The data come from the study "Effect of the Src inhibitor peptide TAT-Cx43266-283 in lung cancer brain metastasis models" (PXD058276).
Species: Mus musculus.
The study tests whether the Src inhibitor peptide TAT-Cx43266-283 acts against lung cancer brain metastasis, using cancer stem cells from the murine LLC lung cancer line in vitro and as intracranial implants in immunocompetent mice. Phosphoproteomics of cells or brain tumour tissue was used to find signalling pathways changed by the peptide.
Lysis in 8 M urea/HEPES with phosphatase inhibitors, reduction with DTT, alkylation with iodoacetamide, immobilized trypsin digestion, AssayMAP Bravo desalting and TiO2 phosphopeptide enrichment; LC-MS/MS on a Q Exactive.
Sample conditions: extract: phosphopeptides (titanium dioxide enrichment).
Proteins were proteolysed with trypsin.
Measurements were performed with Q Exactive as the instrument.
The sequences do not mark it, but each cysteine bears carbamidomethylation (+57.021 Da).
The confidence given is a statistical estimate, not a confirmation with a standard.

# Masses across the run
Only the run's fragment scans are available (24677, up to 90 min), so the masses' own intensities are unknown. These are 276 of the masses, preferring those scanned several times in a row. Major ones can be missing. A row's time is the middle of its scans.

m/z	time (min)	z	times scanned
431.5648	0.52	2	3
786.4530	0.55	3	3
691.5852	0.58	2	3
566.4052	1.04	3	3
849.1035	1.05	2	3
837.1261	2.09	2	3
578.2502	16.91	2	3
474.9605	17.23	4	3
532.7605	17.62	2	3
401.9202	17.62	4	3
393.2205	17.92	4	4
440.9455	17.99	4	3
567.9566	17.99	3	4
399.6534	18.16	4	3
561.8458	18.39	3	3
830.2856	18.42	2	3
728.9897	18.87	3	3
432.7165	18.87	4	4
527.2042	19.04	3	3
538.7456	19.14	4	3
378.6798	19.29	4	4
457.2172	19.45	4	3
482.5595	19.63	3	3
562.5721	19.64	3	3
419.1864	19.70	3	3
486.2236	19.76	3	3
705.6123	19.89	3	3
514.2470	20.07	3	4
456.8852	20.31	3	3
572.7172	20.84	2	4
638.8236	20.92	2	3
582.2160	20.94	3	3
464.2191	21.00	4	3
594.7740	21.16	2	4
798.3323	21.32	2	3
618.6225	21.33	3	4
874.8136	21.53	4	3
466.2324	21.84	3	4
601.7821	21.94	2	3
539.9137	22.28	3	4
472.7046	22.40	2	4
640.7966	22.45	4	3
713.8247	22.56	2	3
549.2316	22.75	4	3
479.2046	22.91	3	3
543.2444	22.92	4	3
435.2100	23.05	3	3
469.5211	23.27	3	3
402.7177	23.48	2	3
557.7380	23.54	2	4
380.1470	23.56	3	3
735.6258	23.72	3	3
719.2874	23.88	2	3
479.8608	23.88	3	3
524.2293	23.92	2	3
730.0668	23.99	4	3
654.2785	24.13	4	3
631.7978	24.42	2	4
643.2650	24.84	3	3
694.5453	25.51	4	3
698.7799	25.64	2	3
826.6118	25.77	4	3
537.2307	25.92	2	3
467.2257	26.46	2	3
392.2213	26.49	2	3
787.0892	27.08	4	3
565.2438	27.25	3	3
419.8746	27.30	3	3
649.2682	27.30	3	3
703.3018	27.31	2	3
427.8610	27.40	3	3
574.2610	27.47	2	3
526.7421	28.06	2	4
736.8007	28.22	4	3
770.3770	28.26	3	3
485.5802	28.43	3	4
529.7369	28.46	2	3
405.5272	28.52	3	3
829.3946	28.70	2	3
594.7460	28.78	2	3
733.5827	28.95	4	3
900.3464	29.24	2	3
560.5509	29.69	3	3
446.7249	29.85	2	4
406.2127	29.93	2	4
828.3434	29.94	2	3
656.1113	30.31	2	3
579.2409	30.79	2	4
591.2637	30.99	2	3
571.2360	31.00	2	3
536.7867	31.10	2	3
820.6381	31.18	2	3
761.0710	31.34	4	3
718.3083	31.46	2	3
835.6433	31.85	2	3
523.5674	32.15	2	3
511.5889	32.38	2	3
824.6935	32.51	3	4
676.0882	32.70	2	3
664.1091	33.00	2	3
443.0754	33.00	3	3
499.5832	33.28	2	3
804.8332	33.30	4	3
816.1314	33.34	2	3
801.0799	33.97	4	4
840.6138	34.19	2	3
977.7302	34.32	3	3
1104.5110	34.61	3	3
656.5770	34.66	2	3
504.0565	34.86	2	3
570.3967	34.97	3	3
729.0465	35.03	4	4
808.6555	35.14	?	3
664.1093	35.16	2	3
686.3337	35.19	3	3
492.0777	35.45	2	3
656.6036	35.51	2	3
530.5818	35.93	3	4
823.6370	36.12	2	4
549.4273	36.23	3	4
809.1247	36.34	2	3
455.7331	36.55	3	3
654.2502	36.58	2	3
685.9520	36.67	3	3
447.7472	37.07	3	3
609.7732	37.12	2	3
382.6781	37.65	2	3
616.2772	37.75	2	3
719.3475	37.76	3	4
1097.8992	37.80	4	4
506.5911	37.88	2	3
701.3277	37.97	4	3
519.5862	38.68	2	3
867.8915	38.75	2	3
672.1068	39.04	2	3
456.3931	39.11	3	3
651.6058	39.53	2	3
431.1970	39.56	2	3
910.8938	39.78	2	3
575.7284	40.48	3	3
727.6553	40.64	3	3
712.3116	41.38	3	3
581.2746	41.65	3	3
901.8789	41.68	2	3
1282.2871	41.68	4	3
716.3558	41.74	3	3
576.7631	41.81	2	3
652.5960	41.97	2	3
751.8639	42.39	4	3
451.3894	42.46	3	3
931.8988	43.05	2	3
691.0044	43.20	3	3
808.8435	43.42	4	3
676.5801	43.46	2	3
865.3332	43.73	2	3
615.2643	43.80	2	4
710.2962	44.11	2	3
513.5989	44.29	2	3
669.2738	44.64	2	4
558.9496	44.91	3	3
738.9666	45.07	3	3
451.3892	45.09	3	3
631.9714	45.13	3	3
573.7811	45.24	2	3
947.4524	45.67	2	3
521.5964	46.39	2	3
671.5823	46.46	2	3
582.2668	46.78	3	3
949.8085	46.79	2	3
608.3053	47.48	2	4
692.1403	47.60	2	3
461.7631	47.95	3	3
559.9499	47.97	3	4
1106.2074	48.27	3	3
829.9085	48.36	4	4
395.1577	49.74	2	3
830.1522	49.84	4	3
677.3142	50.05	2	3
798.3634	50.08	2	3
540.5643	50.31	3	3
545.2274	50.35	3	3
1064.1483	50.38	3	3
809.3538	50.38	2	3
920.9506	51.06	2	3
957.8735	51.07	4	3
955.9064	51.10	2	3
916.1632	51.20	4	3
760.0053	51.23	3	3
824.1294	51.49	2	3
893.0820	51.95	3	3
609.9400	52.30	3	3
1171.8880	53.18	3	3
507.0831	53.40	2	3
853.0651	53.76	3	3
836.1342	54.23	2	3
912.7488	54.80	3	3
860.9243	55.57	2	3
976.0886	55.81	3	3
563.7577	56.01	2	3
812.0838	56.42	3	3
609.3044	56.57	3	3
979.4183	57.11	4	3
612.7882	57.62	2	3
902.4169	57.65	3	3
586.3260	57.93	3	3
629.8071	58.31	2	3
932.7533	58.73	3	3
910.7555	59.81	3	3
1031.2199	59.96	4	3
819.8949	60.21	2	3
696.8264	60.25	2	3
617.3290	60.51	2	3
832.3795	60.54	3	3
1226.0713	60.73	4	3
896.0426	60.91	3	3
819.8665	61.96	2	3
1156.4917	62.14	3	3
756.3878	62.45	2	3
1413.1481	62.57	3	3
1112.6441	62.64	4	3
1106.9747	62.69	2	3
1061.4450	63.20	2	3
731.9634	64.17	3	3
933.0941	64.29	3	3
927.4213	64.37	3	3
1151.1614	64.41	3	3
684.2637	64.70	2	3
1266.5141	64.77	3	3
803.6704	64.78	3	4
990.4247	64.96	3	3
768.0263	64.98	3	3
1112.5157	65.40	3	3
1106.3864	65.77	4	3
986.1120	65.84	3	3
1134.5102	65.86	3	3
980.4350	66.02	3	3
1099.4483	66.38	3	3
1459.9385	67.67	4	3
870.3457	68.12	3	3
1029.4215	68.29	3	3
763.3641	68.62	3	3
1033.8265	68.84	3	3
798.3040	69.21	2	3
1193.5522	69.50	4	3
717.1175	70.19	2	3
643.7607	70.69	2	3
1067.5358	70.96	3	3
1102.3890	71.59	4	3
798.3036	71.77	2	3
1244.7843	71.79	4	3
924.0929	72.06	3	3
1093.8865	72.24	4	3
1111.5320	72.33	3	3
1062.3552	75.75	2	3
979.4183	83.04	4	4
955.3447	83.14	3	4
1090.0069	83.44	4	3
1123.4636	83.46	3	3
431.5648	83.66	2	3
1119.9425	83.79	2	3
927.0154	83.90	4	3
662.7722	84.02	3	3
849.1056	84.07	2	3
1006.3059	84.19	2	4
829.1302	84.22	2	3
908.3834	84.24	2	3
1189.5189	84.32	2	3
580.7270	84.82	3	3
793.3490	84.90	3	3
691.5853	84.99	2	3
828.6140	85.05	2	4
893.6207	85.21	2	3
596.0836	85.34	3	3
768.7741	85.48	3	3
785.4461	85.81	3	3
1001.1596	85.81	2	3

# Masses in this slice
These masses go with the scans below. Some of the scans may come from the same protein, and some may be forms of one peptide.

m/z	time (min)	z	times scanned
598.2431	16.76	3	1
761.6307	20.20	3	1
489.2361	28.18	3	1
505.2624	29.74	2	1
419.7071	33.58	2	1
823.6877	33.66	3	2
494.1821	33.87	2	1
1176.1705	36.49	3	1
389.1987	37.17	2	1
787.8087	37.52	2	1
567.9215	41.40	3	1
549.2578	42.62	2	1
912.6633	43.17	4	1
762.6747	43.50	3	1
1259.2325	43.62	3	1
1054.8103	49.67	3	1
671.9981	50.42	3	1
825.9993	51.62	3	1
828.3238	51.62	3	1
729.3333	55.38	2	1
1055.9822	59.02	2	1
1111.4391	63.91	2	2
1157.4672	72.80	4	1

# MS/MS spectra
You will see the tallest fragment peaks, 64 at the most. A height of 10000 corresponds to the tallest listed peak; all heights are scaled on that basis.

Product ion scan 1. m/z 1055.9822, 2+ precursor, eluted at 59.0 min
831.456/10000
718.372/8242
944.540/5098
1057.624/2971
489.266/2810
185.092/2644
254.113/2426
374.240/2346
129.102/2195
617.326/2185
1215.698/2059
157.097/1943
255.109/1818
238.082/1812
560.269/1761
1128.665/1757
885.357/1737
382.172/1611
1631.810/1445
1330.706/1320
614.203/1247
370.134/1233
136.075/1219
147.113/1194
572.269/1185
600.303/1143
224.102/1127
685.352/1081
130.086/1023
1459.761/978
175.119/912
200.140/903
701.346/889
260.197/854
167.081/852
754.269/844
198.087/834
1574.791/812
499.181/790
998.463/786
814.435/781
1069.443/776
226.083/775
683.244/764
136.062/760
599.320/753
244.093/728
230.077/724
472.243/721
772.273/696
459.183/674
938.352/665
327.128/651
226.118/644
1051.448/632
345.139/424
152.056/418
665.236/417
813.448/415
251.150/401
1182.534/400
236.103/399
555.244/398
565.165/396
Fragment matches: 147.11 is y1 +K; 260.20 is y2 +L; 374.24 is y3 +N; 489.27 is y4 +D; 617.33 is y5 +Q; 718.37 is y6 +T; 831.46 is y7 +L; 944.54 is y8 +I; 1057.62 is y9 +L; 1128.67 is y10 +A; 1215.70 is y11 +S; 1459.76 is y13 +ED; 1574.79 is y14 +D; 1631.81 is y15 +G; 185.09 is b2 +SP; 129.10 is y1-H2O; 130.09 is y1-NH3; 472.24 is y4-NH3; 599.32 is y5-H2O; 600.30 is y5-NH3; 701.35 is y6-NH3; 813.45 is y7-H2O; 814.44 is y7-NH3; 167.08 is b2-H2O; 254.11 is b3-H3PO4; 382.17 is b4-H3PO4; 1069.44 is b11-H3PO4; 1182.53 is b12-H3PO4; 157.10 is a2; 230.08 is DN internal; 244.09 is QD internal; 327.13 is TQD-H2O internal; 345.14 is TQD internal; 459.18 is TQDN internal; 565.17 is PS[Phospho]QGD internal
First choice: SPS[Phospho]QGDEDSALILTQDNLK (prob. 0.90) / S[Phospho]PSQGDEDSALILTQDNLK (prob. 0.10)
The doubt is over which residue is modified.
Source protein: Phosphatidylinositol-3-phosphate phosphatase MTMR7 (Mtmr7, Q9Z2C9)

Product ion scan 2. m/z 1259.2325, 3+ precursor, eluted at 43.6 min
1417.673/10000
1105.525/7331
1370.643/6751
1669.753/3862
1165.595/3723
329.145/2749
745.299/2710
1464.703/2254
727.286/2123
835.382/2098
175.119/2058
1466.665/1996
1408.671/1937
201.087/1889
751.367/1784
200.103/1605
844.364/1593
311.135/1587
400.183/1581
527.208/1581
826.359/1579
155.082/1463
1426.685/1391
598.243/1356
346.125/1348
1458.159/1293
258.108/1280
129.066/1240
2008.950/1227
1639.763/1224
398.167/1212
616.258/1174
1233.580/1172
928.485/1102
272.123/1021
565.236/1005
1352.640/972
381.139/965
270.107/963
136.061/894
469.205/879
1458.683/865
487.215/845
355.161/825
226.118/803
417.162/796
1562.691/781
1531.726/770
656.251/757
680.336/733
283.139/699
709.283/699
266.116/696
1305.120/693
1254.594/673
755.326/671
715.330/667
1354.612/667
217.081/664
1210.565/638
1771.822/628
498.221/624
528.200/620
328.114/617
Fragment matches: 175.12 is y1 +R; 226.12 is y3^2+ +FE; 680.34 is y5 +TQ; 751.37 is y6 +A; 1105.53 is y9 +PQE; 1233.58 is y10 +Q; 1669.75 is y14; 835.38 is y14^2+; 1466.67 is y26^2+; 129.07 is b2 +AG; 200.10 is b3 +A; 329.15 is b4 +E; 400.18 is b5 +A; 487.22 is b6 +S; 616.26 is b7 +E; 745.30 is b8 +E; 844.36 is b9 +V; 1370.64 is b14; 1254.59 is y23-H3PO4^2+; 1305.12 is y24-H3PO4^2+; 1417.67 is y26-H3PO4^2+; 1458.16 is y26-NH3^2+; 1531.73 is y28-H3PO4^2+; 1639.76 is y30-H3PO4^2+; 311.14 is b4-H2O; 469.21 is b6-H2O; 598.24 is b7-H2O; 727.29 is b8-H2O; 826.36 is b9-H2O; 1352.64 is b14-H2O; 2008.95 is b21-H3PO4; 155.08 is PG internal; 201.09 is AE internal; 217.08 is SE internal; 258.11 is QE internal; 272.12 is AEA internal; 328.11 is SEE-H2O internal; 346.13 is SEE internal; 355.16 is PQE internal; 417.16 is EASE internal; 565.24 is PSDHQ internal
First choice: AGAEASEEVPQTSLSSARPGT[Phospho]PSDHQPQEATQFER (prob. 0.45) / AGAEASEEVPQTS[Phospho]LSSARPGTPSDHQPQEATQFER (prob. 0.25) / AGAEASEEVPQTSLS[Phospho]SARPGTPSDHQPQEATQFER (prob. 0.15) / AGAEASEEVPQTSLSS[Phospho]ARPGTPSDHQPQEATQFER (prob. 0.10)
The doubt is over which residue is modified.
Source protein: GRB10-interacting GYF protein 2 (Gigyf2, Q6Y7W8)

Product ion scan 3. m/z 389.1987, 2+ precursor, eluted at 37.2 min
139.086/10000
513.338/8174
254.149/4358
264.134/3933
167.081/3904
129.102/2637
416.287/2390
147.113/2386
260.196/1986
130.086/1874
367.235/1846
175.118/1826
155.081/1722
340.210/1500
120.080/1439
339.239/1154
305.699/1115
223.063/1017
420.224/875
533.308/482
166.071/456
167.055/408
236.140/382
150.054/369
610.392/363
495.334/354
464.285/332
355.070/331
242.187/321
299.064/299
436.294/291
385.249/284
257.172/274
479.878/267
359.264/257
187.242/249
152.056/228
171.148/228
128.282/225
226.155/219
Fragment matches: 147.11 is y1 +K; 260.20 is y2 +L; 359.26 is y3 +V; 416.29 is y4 +G; 513.34 is y5 +P; 257.17 is y5^2+; 610.39 is y6 +P; 305.70 is y6^2+; 129.10 is y1-H2O; 130.09 is y1-NH3; 242.19 is y2-H2O; 167.08 is b2-H3PO4; 264.13 is b3-H3PO4; 420.22 is b5-H3PO4; 533.31 is b6-H3PO4; 340.21 is parent-H3PO4^2+; 155.08 is PG internal; 254.15 is PGV internal; 367.24 is PGVL internal; 464.29 is PPGVL internal
First choice: S[Phospho]PPGVLK (prob. 0.99)
Source protein: TRAF-type zinc finger domain-containing protein 1 (Trafd1, Q3UDK1)

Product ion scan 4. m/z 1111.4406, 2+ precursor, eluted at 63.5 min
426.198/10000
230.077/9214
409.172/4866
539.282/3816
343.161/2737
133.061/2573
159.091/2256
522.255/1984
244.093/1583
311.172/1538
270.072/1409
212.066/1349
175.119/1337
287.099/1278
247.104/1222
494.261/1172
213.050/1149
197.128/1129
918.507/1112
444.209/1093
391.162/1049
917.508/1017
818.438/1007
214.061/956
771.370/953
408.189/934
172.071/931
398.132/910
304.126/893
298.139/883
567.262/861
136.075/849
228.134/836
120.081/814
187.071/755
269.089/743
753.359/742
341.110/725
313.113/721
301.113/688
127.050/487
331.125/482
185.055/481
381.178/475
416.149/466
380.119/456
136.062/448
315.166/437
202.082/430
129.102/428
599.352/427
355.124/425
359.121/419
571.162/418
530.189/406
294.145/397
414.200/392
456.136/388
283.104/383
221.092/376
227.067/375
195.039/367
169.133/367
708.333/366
Fragment matches: no assignments
First choice: none found

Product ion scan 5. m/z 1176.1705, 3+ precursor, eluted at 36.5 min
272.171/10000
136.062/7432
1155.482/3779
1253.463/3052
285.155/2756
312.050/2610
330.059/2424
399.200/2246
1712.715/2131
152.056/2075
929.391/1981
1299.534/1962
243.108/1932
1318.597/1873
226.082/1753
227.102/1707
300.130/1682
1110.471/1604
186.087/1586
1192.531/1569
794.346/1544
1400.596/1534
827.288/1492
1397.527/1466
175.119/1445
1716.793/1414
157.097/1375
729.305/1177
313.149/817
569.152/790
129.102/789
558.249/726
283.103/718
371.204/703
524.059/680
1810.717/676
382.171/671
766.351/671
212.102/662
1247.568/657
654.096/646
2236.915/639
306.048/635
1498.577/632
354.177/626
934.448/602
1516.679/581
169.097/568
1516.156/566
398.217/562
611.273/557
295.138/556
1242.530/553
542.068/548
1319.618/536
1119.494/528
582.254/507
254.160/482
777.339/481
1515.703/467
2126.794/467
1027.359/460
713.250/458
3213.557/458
Fragment matches: 175.12 is y1 +R; 272.17 is y2 +P; 713.25 is y6; 827.29 is y7 +N; 1027.36 is y9 +AE; 1253.46 is y11 +PE; 1397.53 is y13 +GS; 1498.58 is y14 +T; 1810.72 is y17 +PSQ; 157.10 is b2 +VG; 285.16 is b3 +Q; 399.20 is b4 +N; 611.27 is b6 +PD; 1192.53 is b12; 1716.79 is b17; 1516.16 is b30^2+; 254.16 is y2-H2O; 398.22 is y4-H3PO4; 558.25 is y5-H3PO4; 729.31 is y7-H3PO4; 929.39 is y9-H3PO4; 1155.48 is y11-H3PO4; 1242.53 is y12-H3PO4; 1299.53 is y13-H3PO4; 1712.72 is y17-H3PO4; 1110.47 is y21-H2O^2+; 382.17 is b4-NH3; 1400.60 is b14-H2O; 129.10 is a2; 371.20 is a4; 169.10 is AP internal; 186.09 is GQ internal; 212.10 is NP internal; 227.10 is PE internal; 243.11 is QN internal; 295.14 is PSQ-H2O internal; 300.13 is GQN internal; 313.15 is PSQ internal
First choice: VGQNPDTASQGHPEVQAPSQTGSPEAENGCGS[Phospho]PR (prob. 0.99)
Source protein: CapZ-interacting protein (Rcsd1, Q3UZA1)

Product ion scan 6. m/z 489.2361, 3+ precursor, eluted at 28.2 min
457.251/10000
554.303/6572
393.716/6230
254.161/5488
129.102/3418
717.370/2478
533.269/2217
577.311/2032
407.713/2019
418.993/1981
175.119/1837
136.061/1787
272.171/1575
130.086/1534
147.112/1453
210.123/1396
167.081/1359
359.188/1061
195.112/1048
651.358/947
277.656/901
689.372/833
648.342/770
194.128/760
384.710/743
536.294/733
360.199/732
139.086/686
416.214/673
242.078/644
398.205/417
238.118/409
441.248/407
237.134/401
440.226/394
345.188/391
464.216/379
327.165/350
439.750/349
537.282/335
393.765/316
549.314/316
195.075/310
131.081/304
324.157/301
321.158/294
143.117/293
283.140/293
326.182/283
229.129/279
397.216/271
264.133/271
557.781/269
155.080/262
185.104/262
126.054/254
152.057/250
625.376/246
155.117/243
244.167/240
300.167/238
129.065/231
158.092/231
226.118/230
Fragment matches: 175.12 is y1 +R; 360.20 is y4 +GGA; 457.25 is y5 +P; 229.13 is y5^2+; 554.30 is y6 +P; 277.66 is y6^2+; 651.36 is y7 +P; 326.18 is y7^2+; 254.16 is b2 +PR; 577.31 is b5 +PPE; 648.34 is b6 +A; 158.09 is y1-NH3; 440.23 is y5-NH3; 537.28 is y6-NH3; 557.78 is y12-H3PO4^2+; 237.13 is b2-NH3; 717.37 is b7-H3PO4; 359.19 is b7-H3PO4^2+; 407.71 is b8-H3PO4^2+; 549.31 is a5; 129.07 is GA internal; 155.08 is PG internal; 195.11 is PP internal; 283.14 is PGGA internal; 324.16 is PPE internal
First choice: PRPPEAS[Phospho]PPPGGAR (prob. 0.90)

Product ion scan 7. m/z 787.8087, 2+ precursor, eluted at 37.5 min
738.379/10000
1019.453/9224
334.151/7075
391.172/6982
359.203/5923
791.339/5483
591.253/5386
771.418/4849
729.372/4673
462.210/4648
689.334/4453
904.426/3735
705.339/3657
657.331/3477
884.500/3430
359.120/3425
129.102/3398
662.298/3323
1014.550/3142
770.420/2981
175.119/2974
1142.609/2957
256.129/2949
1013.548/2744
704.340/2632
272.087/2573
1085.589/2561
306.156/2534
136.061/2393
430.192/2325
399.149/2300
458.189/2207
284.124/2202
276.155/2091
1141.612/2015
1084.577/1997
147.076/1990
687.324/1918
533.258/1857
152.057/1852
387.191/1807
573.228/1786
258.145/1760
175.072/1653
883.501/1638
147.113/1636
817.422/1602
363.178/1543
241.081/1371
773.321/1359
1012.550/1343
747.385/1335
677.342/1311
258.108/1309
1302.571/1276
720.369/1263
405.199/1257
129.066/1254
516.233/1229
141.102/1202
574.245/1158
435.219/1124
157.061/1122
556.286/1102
Fragment matches: 147.11 is y1 +K; 276.16 is y2 +E; 405.20 is y3 +E; 533.26 is y4 +Q; 662.30 is y5 +E; 791.34 is y6 +E; 904.43 is y7 +I; 1019.45 is y8 +D; 175.07 is b2 +SS; 129.10 is y1-H2O; 258.15 is y2-H2O; 387.19 is y3-H2O; 516.23 is y4-NH3; 1302.57 is y11-H3PO4; 157.06 is b2-H2O; 272.09 is b3-H2O; 359.12 is b4-H3PO4; 458.19 is b5-H3PO4; 147.08 is a2
First choice: SSDS[Phospho]VDIEEQEEK (prob. 0.90) / SS[Phospho]DSVDIEEQEEK (prob. 0.05)
The doubt is over which residue is modified.
Source protein: Telomere-associated protein RIF1 (Rif1, Q6PR54)

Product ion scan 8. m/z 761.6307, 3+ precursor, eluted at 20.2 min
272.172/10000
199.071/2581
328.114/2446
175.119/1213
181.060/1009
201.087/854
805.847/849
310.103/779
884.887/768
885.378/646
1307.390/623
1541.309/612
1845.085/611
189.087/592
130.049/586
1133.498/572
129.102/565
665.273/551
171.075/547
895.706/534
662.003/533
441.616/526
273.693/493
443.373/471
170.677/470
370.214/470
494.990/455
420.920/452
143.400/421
Fragment matches: no assignments
First choice: no confident match

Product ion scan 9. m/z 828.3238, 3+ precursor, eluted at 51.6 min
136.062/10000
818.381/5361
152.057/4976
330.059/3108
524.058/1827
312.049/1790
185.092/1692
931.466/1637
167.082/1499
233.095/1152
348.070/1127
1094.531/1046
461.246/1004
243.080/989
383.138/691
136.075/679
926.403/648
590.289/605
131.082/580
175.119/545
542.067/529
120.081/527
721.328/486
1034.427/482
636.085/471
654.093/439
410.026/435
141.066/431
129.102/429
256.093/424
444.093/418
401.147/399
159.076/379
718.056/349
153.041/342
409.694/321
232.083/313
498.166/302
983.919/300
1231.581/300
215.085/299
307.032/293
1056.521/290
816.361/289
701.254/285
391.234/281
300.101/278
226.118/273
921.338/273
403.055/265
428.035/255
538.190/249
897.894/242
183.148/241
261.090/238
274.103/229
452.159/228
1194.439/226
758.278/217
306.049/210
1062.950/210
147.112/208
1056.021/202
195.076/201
Fragment matches: 175.12 is y1 +R; 461.25 is y4 +GQT; 590.29 is y5 +E; 721.33 is y6 +M; 818.38 is y7 +P; 409.69 is y7^2+; 931.47 is y8 +L; 1094.53 is y9 +Y; 1231.58 is y10 +H; 261.09 is b2 +EM; 816.36 is y14-H3PO4^2+; 897.89 is y15-H3PO4^2+; 926.40 is y16-H3PO4^2+; 983.92 is y17-H3PO4^2+; 1062.95 is y19-H3PO4^2+; 243.08 is b2-H2O; 300.10 is b3-H2O; 401.15 is b4-H2O; 233.10 is a2; 256.09 is GTD-H2O internal; 274.10 is GTD internal; 136.08 is Imm-Y
First choice: EMGTDGYS[Phospho]DSEHYLPMEGQTR (prob. 0.70) / EMGTDGYSDS[Phospho]EHYLPMEGQTR (prob. 0.30)
The doubt is over which residue is modified.
Source protein: Voltage-dependent P/Q-type calcium channel subunit alpha-1A (Cacna1a, P97445)

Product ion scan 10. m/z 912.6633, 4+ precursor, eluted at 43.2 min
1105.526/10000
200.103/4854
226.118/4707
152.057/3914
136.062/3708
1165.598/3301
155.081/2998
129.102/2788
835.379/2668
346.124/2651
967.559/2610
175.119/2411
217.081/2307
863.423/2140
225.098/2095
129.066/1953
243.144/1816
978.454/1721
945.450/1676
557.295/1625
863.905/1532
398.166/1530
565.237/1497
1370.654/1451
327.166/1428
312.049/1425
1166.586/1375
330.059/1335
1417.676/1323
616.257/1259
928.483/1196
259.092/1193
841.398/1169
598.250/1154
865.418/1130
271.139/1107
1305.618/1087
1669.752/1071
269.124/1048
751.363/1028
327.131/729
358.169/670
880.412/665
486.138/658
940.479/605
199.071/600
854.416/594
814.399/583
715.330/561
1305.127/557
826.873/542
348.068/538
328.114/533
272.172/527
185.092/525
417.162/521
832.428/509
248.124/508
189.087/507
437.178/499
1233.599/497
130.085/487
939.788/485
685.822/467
Fragment matches: 175.12 is y1 +R; 226.12 is y3^2+ +FE; 751.36 is y6 +ATQ; 880.41 is y7 +E; 1105.53 is y9 +PQ; 1233.60 is y10 +Q; 1370.65 is y11 +H; 685.82 is y11^2+; 1669.75 is y14 +PSD; 835.38 is y14^2+; 129.07 is b2 +AG; 200.10 is b3 +A; 271.14 is b4 +A; 358.17 is b5 +S; 616.26 is b7 +EE; 715.33 is b8 +V; 826.87 is y14-NH3^2+; 1305.13 is y24-H3PO4^2+; 1417.68 is y26-H3PO4^2+; 598.25 is b7-H2O; 243.14 is a4; 327.17 is PQT internal; 328.11 is SEE-H2O internal; 346.12 is SEE internal; 417.16 is ASEE internal; 437.18 is PSDH internal; 565.24 is PSDHQ internal; 1305.62 is y24-H3PO4^2+ M+1
First choice: AGAASEEVPQTSLSSARPGT[Phospho]PSDHQPQEATQFER via the M+1 peak (prob. 0.90)

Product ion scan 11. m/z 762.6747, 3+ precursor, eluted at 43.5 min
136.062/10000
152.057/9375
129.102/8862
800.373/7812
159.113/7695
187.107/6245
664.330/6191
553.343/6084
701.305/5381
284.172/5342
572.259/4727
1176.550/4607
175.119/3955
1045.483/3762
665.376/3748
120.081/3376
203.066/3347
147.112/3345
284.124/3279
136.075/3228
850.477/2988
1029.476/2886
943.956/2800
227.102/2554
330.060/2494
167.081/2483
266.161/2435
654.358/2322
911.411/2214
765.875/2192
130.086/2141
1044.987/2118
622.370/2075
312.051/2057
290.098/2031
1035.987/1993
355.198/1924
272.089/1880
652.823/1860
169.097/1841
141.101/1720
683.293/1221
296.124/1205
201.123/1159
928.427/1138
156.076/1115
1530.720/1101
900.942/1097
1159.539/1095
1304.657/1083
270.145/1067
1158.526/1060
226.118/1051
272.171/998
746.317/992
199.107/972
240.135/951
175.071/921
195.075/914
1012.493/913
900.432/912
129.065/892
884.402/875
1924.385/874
Fragment matches: 147.11 is y1 +K; 284.17 is y2 +H; 572.26 is y4 +CQ; 701.31 is y5 +E; 800.37 is y6 +V; 928.43 is y7 +Q; 1029.48 is y8 +T; 1176.55 is y9 +F; 1304.66 is y10 +K; 652.82 is y10^2+; 1530.72 is y12 +PE; 765.88 is y12^2+; 187.11 is b2 +VS; 129.10 is y1-H2O; 130.09 is y1-NH3; 266.16 is y2-H2O; 683.29 is y5-H2O; 911.41 is y7-NH3; 1158.53 is y9-H2O; 900.43 is y15-H3PO4^2+; 943.96 is y16-H3PO4^2+; 1044.99 is y18-H3PO4^2+; 169.10 is b2-H2O; 284.12 is b3-H2O; 884.40 is b9-H3PO4; 1012.49 is b10-H3PO4; 159.11 is a2; 175.07 is SS internal; 199.11 is PE-CO internal; 201.12 is SL internal; 203.07 is SD internal; 227.10 is PE internal; 272.09 is SDS-H2O internal; 290.10 is SDS internal; 355.20 is PEK internal; 120.08 is Imm-F; 1045.48 is y18-H3PO4^2+ M+1; 1159.54 is y9-H2O M+1
First choice: VSDSSLS[Phospho]PEKFTQVECQHK (prob. 0.80) / VSDSS[Phospho]LSPEKFTQVECQHK (prob. 0.15)
The doubt is over which residue is modified.
Source protein: Telomere-associated protein RIF1 (Rif1, Q6PR54)

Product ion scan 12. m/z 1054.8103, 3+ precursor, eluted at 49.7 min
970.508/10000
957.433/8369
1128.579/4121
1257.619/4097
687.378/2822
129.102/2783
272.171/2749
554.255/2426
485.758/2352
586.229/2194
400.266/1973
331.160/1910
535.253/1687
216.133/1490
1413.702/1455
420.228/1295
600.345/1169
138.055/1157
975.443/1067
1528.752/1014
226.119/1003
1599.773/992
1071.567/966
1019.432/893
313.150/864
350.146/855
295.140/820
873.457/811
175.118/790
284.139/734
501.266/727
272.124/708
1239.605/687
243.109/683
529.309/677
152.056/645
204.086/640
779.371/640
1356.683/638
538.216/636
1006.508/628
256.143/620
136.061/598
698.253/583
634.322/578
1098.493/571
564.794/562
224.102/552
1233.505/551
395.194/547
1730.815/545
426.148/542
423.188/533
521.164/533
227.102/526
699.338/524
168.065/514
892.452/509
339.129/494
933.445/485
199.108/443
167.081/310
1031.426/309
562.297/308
Fragment matches: 175.12 is y1 +R; 272.17 is y2 +P; 400.27 is y3 +K; 529.31 is y4 +E; 600.35 is y5 +A; 687.38 is y6 +S; 873.46 is y7 +W; 970.51 is y8 +P; 485.76 is y8^2+; 1128.58 is y10 +GT; 564.79 is y10^2+; 1257.62 is y11 +E; 1356.68 is y12 +V; 1413.70 is y13 +G; 1599.77 is y15 +AD; 1730.82 is y16 +M; 216.13 is b2 +SK; 331.16 is b3 +D; 1239.61 is y11-H2O; 957.43 is y18-NH3^2+; 199.11 is b2-NH3; 313.15 is b3-H2O; 554.26 is b6-H3PO4; 779.37 is b8-H3PO4; 892.45 is b9-H3PO4; 226.12 is PQ internal; 243.11 is NQ internal; 256.14 is PW-CO internal; 272.12 is DGV internal; 284.14 is PW internal
First choice: SKDPGS[Phospho]PQLNQEAMADGVEGTPWSAEKPR (prob. 0.99)
Source protein: CapZ-interacting protein (Rcsd1, Q3UZA1)

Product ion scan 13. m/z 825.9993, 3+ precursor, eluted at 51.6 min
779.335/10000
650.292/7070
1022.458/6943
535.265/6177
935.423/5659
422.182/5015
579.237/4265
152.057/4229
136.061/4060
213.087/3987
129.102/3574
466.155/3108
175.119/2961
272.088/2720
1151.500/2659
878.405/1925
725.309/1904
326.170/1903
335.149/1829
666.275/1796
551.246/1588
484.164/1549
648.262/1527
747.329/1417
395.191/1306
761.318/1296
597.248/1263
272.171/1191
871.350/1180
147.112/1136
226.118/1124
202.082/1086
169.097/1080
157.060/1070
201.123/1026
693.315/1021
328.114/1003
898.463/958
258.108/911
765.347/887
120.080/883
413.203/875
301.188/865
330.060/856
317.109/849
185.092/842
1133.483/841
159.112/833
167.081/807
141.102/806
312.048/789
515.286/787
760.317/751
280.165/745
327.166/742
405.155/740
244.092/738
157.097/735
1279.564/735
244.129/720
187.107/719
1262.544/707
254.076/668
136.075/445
Fragment matches: 175.12 is y1 +R; 335.15 is y2 +C; 422.18 is y3 +S; 535.27 is y4 +L; 650.29 is y5 +D; 779.34 is y6 +E; 878.41 is y7 +V; 935.42 is y8 +G; 1022.46 is y9 +S; 1151.50 is y10 +E; 1279.56 is y11 +Q; 405.16 is y3-NH3; 761.32 is y6-H2O; 1133.48 is y10-H2O; 1262.54 is y11-NH3; 157.06 is b2-H3PO4; 272.09 is b3-H3PO4; 484.16 is b5-H3PO4; 597.25 is b6-H3PO4; 129.10 is GV-CO internal; 157.10 is GV internal; 159.11 is SV-CO internal; 169.10 is SV-H2O internal; 185.09 is DP-CO internal; 187.11 is SV internal; 201.12 is LS internal; 202.08 is NS internal; 213.09 is DP internal; 226.12 is SGV-H2O internal; 244.09 is DQ internal; 244.13 is SGV internal; 258.11 is QE internal; 317.11 is NSD internal; 326.17 is PDL internal; 328.11 is DPD internal; 413.20 is PDLS internal
First choice: SS[Phospho]DPDLSVNSDQESGVEDLSCR (prob. 0.65) / S[Phospho]SDPDLSVNSDQESGVEDLSCR (prob. 0.25)
The doubt is over which residue is modified.
Source protein: Phosphatidylinositol-3-phosphate phosphatase MTMR7 (Mtmr7, Q9Z2C9)

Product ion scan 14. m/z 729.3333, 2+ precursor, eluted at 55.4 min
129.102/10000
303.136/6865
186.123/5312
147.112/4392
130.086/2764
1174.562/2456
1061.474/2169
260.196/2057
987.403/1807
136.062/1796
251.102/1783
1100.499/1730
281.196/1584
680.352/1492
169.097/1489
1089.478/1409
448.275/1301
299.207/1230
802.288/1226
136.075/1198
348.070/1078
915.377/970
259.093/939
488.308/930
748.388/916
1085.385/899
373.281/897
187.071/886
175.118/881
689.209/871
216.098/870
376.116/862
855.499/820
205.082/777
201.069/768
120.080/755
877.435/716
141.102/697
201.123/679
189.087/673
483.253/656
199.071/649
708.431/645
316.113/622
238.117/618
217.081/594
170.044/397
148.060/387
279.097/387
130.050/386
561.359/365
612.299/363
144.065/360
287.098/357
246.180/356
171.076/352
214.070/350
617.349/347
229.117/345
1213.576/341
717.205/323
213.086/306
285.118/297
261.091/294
Fragment matches: 147.11 is y1 +K; 260.20 is y2 +I; 373.28 is y3 +I; 488.31 is y4 +D; 617.35 is y5 +E; 748.39 is y6 +M; 877.44 is y7 +E; 186.12 is b2 +GK; 299.21 is b3 +I; 1085.39 is b9; 129.10 is y1-H2O; 130.09 is y1-NH3; 1061.47 is y9-H3PO4; 1174.56 is y10-H3PO4; 169.10 is b2-NH3; 281.20 is b3-H2O; 483.25 is b5-H3PO4; 612.30 is b6-H3PO4; 987.40 is b9-H3PO4; 1100.50 is b10-H3PO4; 1213.58 is b11-H3PO4; 201.12 is DI-CO internal; 229.12 is DI internal; 261.09 is EM internal; 376.12 is DEM internal
First choice: GKIS[Phospho]DEMEDIIK (prob. 0.99)
Source protein: Gamma-glutamylcyclotransferase (Ggct, Q9D7X8)

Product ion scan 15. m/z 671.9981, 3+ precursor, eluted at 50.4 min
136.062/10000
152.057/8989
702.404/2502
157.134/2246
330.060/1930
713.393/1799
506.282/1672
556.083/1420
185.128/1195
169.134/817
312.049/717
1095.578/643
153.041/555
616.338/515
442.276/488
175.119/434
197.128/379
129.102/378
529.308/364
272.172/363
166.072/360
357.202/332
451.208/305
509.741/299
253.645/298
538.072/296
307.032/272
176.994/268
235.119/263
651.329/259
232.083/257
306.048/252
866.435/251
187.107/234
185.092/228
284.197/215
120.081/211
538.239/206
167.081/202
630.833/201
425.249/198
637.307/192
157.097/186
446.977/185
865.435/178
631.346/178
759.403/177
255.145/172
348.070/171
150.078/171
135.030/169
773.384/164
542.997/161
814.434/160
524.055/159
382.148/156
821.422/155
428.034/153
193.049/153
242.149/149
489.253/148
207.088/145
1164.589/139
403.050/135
Fragment matches: 175.12 is y1 +R; 442.28 is y4 +PGI; 529.31 is y5 +S; 616.34 is y6 +S; 713.39 is y7 +P; 357.20 is y7^2+; 814.43 is y8 +T; 1095.58 is y11 +PPS; 185.13 is b2 +AI; 284.20 is b3 +V; 425.25 is y4-NH3; 1164.59 is y12-H3PO4; 651.33 is y13-H3PO4^2+; 866.44 is y17-H3PO4^2+; 821.42 is b8-H3PO4; 157.13 is a2; 120.08 is Imm-F
First choice: AIVSPFHS[Phospho]PPSTPSSPGIR (prob. 0.95)
Source protein: CapZ-interacting protein (Rcsd1, Q3UZA1)

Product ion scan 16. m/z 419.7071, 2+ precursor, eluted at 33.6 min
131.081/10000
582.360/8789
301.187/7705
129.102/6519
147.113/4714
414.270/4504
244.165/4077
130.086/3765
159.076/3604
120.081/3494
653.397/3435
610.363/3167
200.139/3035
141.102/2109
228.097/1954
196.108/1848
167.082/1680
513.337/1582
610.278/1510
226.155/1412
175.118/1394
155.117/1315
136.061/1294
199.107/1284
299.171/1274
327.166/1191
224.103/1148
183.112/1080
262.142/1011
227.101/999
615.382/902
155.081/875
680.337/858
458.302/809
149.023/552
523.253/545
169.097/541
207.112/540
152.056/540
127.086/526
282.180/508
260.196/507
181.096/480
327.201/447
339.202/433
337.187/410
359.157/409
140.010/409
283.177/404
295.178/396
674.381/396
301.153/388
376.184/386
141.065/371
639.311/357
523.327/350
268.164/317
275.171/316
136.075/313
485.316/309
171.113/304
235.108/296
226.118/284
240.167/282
Fragment matches: 147.11 is y1 +K; 244.17 is y2 +P; 301.19 is y3 +G; 414.27 is y4 +L; 513.34 is y5 +V; 680.34 is y6 +S[Phospho]; 159.08 is b2 +SA; 129.10 is y1-H2O; 130.09 is y1-NH3; 226.16 is y2-H2O; 283.18 is y3-H2O; 582.36 is y6-H3PO4; 653.40 is y7-H3PO4; 327.20 is y7-H3PO4^2+; 141.07 is b2-H2O; 228.10 is b3-H3PO4; 327.17 is b4-H3PO4; 131.08 is a2; 127.09 is GP-CO internal; 155.08 is GP internal; 171.11 is LG internal; 268.16 is LGP internal
First choice: SAS[Phospho]VLGPK (prob. 0.99)
Source protein: Voltage-dependent P/Q-type calcium channel subunit alpha-1A (Cacna1a, P97445)

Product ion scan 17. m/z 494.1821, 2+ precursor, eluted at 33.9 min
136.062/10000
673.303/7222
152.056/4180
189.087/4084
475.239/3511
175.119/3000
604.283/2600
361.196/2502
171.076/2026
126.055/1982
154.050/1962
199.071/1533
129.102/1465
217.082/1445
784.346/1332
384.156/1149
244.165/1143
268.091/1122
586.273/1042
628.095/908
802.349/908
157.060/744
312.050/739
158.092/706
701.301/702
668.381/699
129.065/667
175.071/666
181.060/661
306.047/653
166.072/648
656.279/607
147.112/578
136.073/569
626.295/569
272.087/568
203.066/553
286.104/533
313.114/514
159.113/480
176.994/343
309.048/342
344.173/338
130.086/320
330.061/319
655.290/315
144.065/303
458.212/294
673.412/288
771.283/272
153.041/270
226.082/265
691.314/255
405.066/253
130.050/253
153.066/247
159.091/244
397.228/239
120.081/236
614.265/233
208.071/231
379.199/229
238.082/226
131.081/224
Fragment matches: 175.12 is y1 +R; 361.20 is y2 +W; 475.24 is y3 +N; 604.28 is y4 +E; 771.28 is y5 +S[Phospho]; 217.08 is b2 +SE; 158.09 is y1-NH3; 344.17 is y2-NH3; 458.21 is y3-NH3; 586.27 is y4-H2O; 673.30 is y5-H3PO4; 802.35 is y6-H3PO4; 199.07 is b2-H2O; 286.10 is b3-H3PO4; 189.09 is a2; 159.09 is Imm-W
First choice: SES[Phospho]ENWR (prob. 0.98)
Source protein: GRB10-interacting GYF protein 2 (Gigyf2, Q6Y7W8)

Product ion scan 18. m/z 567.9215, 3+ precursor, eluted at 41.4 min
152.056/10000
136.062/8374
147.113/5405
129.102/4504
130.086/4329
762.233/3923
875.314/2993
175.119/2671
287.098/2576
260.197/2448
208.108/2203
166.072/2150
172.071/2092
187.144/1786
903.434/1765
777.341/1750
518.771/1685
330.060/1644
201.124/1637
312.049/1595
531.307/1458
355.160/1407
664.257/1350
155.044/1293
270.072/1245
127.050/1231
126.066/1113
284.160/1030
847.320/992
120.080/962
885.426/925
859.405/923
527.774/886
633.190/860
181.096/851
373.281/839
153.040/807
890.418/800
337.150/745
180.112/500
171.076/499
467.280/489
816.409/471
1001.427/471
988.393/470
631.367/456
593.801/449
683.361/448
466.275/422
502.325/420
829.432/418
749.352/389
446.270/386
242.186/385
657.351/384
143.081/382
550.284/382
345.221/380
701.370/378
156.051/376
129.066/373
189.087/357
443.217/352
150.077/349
Fragment matches: 175.12 is y1 +R; 531.31 is y4 +PMK; 172.07 is b2 +GN; 287.10 is b3 +D; 701.37 is y6-H3PO4; 816.41 is y7-H3PO4; 903.43 is y8-H3PO4; 155.04 is b2-NH3; 270.07 is b3-NH3
First choice: GNDLSTISDTS[Phospho]PMKR (prob. 0.80) / GNDLSTISDT[Phospho]SPMKR (prob. 0.10) / GNDLSTIS[Phospho]DTSPMKR (prob. 0.05)
The doubt is over which residue is modified.
Source protein: Voltage-dependent P/Q-type calcium channel subunit alpha-1A (Cacna1a, P97445)

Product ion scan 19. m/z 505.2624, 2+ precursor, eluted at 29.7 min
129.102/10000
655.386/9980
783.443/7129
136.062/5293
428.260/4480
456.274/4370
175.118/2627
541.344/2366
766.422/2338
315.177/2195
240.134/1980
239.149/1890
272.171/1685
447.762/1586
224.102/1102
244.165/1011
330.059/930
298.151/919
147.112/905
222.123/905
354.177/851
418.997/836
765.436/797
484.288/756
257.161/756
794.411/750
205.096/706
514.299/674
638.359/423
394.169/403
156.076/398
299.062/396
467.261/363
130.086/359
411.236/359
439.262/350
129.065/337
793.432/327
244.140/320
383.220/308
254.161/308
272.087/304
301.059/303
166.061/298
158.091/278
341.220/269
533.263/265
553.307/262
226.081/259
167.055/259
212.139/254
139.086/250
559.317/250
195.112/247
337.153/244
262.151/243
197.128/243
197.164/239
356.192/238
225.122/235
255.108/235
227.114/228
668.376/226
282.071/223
Fragment matches: 175.12 is y1 +R; 257.16 is b2 +KQ; 484.29 is b4 +NL; 158.09 is y1-NH3; 244.14 is y2-H3PO4; 315.18 is y3-H3PO4; 428.26 is y4-H3PO4; 255.11 is y4-NH3^2+; 541.34 is y5-H3PO4; 655.39 is y6-H3PO4; 783.44 is y7-H3PO4; 239.15 is b2-H2O; 240.13 is b2-NH3; 354.18 is b3-NH3; 467.26 is b4-NH3; 456.27 is parent-H3PO4^2+; 341.22 is NLL internal; 356.19 is QNL internal
First choice: KQNLLAS[Phospho]R (prob. 0.99)
Source protein: Voltage-dependent P/Q-type calcium channel subunit alpha-1A (Cacna1a, P97445)

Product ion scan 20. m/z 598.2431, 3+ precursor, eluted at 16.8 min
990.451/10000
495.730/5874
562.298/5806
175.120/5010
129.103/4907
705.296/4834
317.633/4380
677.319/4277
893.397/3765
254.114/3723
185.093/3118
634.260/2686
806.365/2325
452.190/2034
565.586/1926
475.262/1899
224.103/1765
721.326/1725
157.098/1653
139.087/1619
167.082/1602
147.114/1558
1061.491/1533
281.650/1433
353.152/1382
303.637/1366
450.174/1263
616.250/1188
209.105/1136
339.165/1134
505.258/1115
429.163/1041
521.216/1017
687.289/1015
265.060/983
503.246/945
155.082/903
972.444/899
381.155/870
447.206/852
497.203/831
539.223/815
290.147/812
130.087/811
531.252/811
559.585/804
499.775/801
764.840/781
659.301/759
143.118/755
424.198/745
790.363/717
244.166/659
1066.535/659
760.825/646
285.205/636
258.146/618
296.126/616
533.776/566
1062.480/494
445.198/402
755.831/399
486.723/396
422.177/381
Fragment matches: 175.12 is y1 +R; 290.15 is y2 +D; 475.26 is y4 +GK; 562.30 is y5 +S; 281.65 is y5^2+; 677.32 is y6 +D; 339.17 is y6^2+; 806.37 is y7 +E; 893.40 is y8 +S; 447.21 is y8^2+; 990.45 is y9 +P; 495.73 is y9^2+; 1061.49 is y10 +A; 531.25 is y10^2+; 721.33 is y14^2+; 764.84 is y15^2+ +S; 265.06 is b2 +S[Phospho]P; 972.44 is y9-H2O; 486.72 is y9-H2O^2+; 755.83 is y15-H2O^2+; 167.08 is b2-H3PO4; 254.11 is b3-H3PO4; 497.20 is b6-H3PO4; 634.26 is b7-H3PO4; 317.63 is b7-H3PO4^2+; 705.30 is b8-H3PO4; 353.15 is b8-H3PO4^2+; 445.20 is b10-H3PO4^2+; 760.83 is b16-H3PO4^2+; 565.59 is parent-H3PO4^3+; 157.10 is PS-CO internal; 185.09 is PS internal; 209.11 is HA internal; 381.16 is GGEH internal; 429.16 is PSED internal
First choice: S[Phospho]PSGGEHAPSEDSGKDR (prob. 0.95)
Source protein: Phosphatidylinositol-3-phosphate phosphatase MTMR7 (Mtmr7, Q9Z2C9)

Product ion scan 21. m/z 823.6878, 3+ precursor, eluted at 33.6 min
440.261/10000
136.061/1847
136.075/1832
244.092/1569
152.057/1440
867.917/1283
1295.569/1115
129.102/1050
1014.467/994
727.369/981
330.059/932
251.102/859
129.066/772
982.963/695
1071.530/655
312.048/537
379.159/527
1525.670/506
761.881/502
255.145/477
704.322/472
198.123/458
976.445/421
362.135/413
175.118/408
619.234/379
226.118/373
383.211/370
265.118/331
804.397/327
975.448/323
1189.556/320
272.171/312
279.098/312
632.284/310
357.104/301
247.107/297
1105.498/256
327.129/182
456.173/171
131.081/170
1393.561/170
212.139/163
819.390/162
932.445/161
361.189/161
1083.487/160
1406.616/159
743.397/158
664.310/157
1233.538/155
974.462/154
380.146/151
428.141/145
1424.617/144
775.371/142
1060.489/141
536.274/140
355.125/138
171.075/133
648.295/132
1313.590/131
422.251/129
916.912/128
Fragment matches: 175.12 is y1 +R; 272.17 is y2 +P; 440.26 is y4 +PA; 1071.53 is y11; 536.27 is y11^2+; 727.37 is y14^2+ +PRE; 916.91 is y17^2+ +PDS[Phospho]; 129.07 is b2 +GA; 244.09 is b3 +D; 255.15 is y2-NH3; 422.25 is y4-H2O; 761.88 is y15-H3PO4^2+; 819.39 is y16-H3PO4^2+; 867.92 is y17-H3PO4^2+; 932.45 is y18-H3PO4^2+; 982.96 is y19-H3PO4^2+; 619.23 is b6-H2O; 247.11 is YT-H2O internal; 251.10 is DY-CO internal; 265.12 is YT internal; 279.10 is DY internal; 362.14 is DYT-H2O internal; 380.15 is DYT internal; 136.08 is Imm-Y
First choice: GADYTEPDS[Phospho]PREPPGGAHDPAPR (prob. 0.99)
Source protein: Voltage-dependent P/Q-type calcium channel subunit alpha-1A (Cacna1a, P97445)

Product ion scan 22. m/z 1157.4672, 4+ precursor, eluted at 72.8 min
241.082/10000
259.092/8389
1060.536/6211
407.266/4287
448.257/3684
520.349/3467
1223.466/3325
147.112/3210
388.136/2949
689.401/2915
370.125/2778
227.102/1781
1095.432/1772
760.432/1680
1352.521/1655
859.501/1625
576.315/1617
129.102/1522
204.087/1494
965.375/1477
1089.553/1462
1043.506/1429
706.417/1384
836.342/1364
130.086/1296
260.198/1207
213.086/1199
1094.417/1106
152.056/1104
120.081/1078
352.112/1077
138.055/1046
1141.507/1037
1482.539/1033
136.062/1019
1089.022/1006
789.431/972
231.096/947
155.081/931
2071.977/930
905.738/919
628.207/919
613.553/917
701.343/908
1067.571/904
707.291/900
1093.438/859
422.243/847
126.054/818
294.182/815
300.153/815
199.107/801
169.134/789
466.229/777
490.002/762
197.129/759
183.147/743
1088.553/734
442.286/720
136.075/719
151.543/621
Fragment matches: 147.11 is y1 +K; 260.20 is y2 +L; 407.27 is y3 +F; 520.35 is y4 +L; 706.42 is y6 +GE; 707.29 is b5; 836.34 is b6 +E; 965.38 is b7 +E; 1094.42 is b8 +E; 1223.47 is b9 +E; 1352.52 is b10 +E; 129.10 is y1-H2O; 130.09 is y1-NH3; 294.18 is PPV internal; 300.15 is GEL internal; 370.13 is EEE-H2O internal; 388.14 is EEE internal; 448.26 is PGPPV internal; 576.32 is PGPPVQ internal; 120.08 is Imm-F; 136.08 is Imm-Y
First choice: RYEEEEEEEEEEEEEEGAPGPPVQLAVDDS[Phospho]S[Phospho]DEGELFLK (prob. 0.90)
Source protein: Protein KRI1 homolog (Kri1, F6WIU1)

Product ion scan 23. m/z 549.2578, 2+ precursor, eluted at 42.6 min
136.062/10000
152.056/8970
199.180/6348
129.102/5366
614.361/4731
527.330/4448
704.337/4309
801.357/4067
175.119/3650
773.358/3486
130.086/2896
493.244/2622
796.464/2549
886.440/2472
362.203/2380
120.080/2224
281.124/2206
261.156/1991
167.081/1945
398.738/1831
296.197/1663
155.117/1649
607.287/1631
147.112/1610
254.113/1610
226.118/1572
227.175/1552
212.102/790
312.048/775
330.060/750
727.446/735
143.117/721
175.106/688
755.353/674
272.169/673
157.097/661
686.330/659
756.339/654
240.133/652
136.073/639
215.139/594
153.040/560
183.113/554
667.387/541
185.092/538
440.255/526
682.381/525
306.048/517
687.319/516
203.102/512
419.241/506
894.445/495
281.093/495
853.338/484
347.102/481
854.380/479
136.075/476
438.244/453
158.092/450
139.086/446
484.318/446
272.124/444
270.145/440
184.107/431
Fragment matches: 147.11 is y1 +K; 261.16 is y2 +N; 362.20 is y3 +T; 493.24 is y4 +M; 607.29 is y5 +N; 704.34 is y6 +P; 227.18 is b2 +IL; 129.10 is y1-H2O; 130.09 is y1-NH3; 686.33 is y6-H2O; 687.32 is y6-NH3; 773.36 is y7-H3PO4; 886.44 is y8-H3PO4; 296.20 is b3-H3PO4; 199.18 is a2
First choice: ILS[Phospho]PNMTNK (prob. 0.99)
Source protein: Transforming acidic coiled-coil-containing protein 3 (Tacc3, Q9JJ11)

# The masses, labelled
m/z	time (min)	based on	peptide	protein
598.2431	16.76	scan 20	S[Phospho]PSGGEHAPSEDSGKDR	Mtmr7
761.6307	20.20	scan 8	not assigned	-
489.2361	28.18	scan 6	PRPPEAS[Phospho]PPPGGAR	-
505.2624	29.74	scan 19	KQNLLAS[Phospho]R	Cacna1a
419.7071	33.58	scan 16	SAS[Phospho]VLGPK	Cacna1a
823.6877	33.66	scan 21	GADYTEPDS[Phospho]PREPPGGAHDPAPR	Cacna1a
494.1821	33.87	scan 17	SES[Phospho]ENWR	Gigyf2
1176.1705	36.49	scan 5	VGQNPDTASQGHPEVQAPSQTGSPEAENGCGS[Phospho]PR	Rcsd1
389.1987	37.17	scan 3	S[Phospho]PPGVLK	Trafd1
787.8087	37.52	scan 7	SSDS[Phospho]VDIEEQEEK (site uncertain)	Rif1
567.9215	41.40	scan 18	GNDLSTISDTS[Phospho]PMKR (site uncertain)	Cacna1a
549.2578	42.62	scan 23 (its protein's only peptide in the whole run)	ILS[Phospho]PNMTNK	Tacc3 (rests on one peptide)
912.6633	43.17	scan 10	AGAASEEVPQTSLSSARPGT[Phospho]PSDHQPQEATQFER via the M+1 peak	-
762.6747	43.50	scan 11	VSDSSLS[Phospho]PEKFTQVECQHK (site uncertain)	Rif1
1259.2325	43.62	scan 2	AGAEASEEVPQTSLSSARPGT[Phospho]PSDHQPQEATQFER (site uncertain)	Gigyf2
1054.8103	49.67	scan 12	SKDPGS[Phospho]PQLNQEAMADGVEGTPWSAEKPR	Rcsd1
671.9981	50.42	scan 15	AIVSPFHS[Phospho]PPSTPSSPGIR	Rcsd1
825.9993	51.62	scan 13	SS[Phospho]DPDLSVNSDQESGVEDLSCR (site uncertain)	Mtmr7
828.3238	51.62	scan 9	EMGTDGYS[Phospho]DSEHYLPMEGQTR (site uncertain)	Cacna1a
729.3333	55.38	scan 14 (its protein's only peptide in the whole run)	GKIS[Phospho]DEMEDIIK	Ggct (rests on one peptide)
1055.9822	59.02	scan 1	SPS[Phospho]QGDEDSALILTQDNLK (site uncertain)	Mtmr7
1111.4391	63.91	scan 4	not assigned	-
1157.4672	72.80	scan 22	RYEEEEEEEEEEEEEEGAPGPPVQLAVDDS[Phospho]S[Phospho]DEGELFLK	Kri1

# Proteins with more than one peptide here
- Scans 1, 13 and 20: 3 peptides of Phosphatidylinositol-3-phosphate phosphatase MTMR7 (Mtmr7, Q9Z2C9). These scans cover residues 593-650 of its 660 residues.
- Scans 2 and 17: 2 peptides of GRB10-interacting GYF protein 2 (Gigyf2, Q6Y7W8). These scans cover residues 200-206 and 363-397 of its 1291 residues.
- Scans 5, 12 and 15: 3 peptides of CapZ-interacting protein (Rcsd1, Q3UZA1). These scans cover residues 113-131, 211-239 and 266-299 of its 412 residues.
- Scans 7 and 11: 2 peptides of Telomere-associated protein RIF1 (Rif1, Q6PR54). These scans cover residues 1562-1574 and 1677-1695 of its 2419 residues.
- Scans 9, 16, 18, 19 and 21: 5 peptides of Voltage-dependent P/Q-type calcium channel subunit alpha-1A (Cacna1a, P97445). These scans cover residues 786-793, 2021-2041, 2061-2083 and 2295-2317 of its 2368 residues.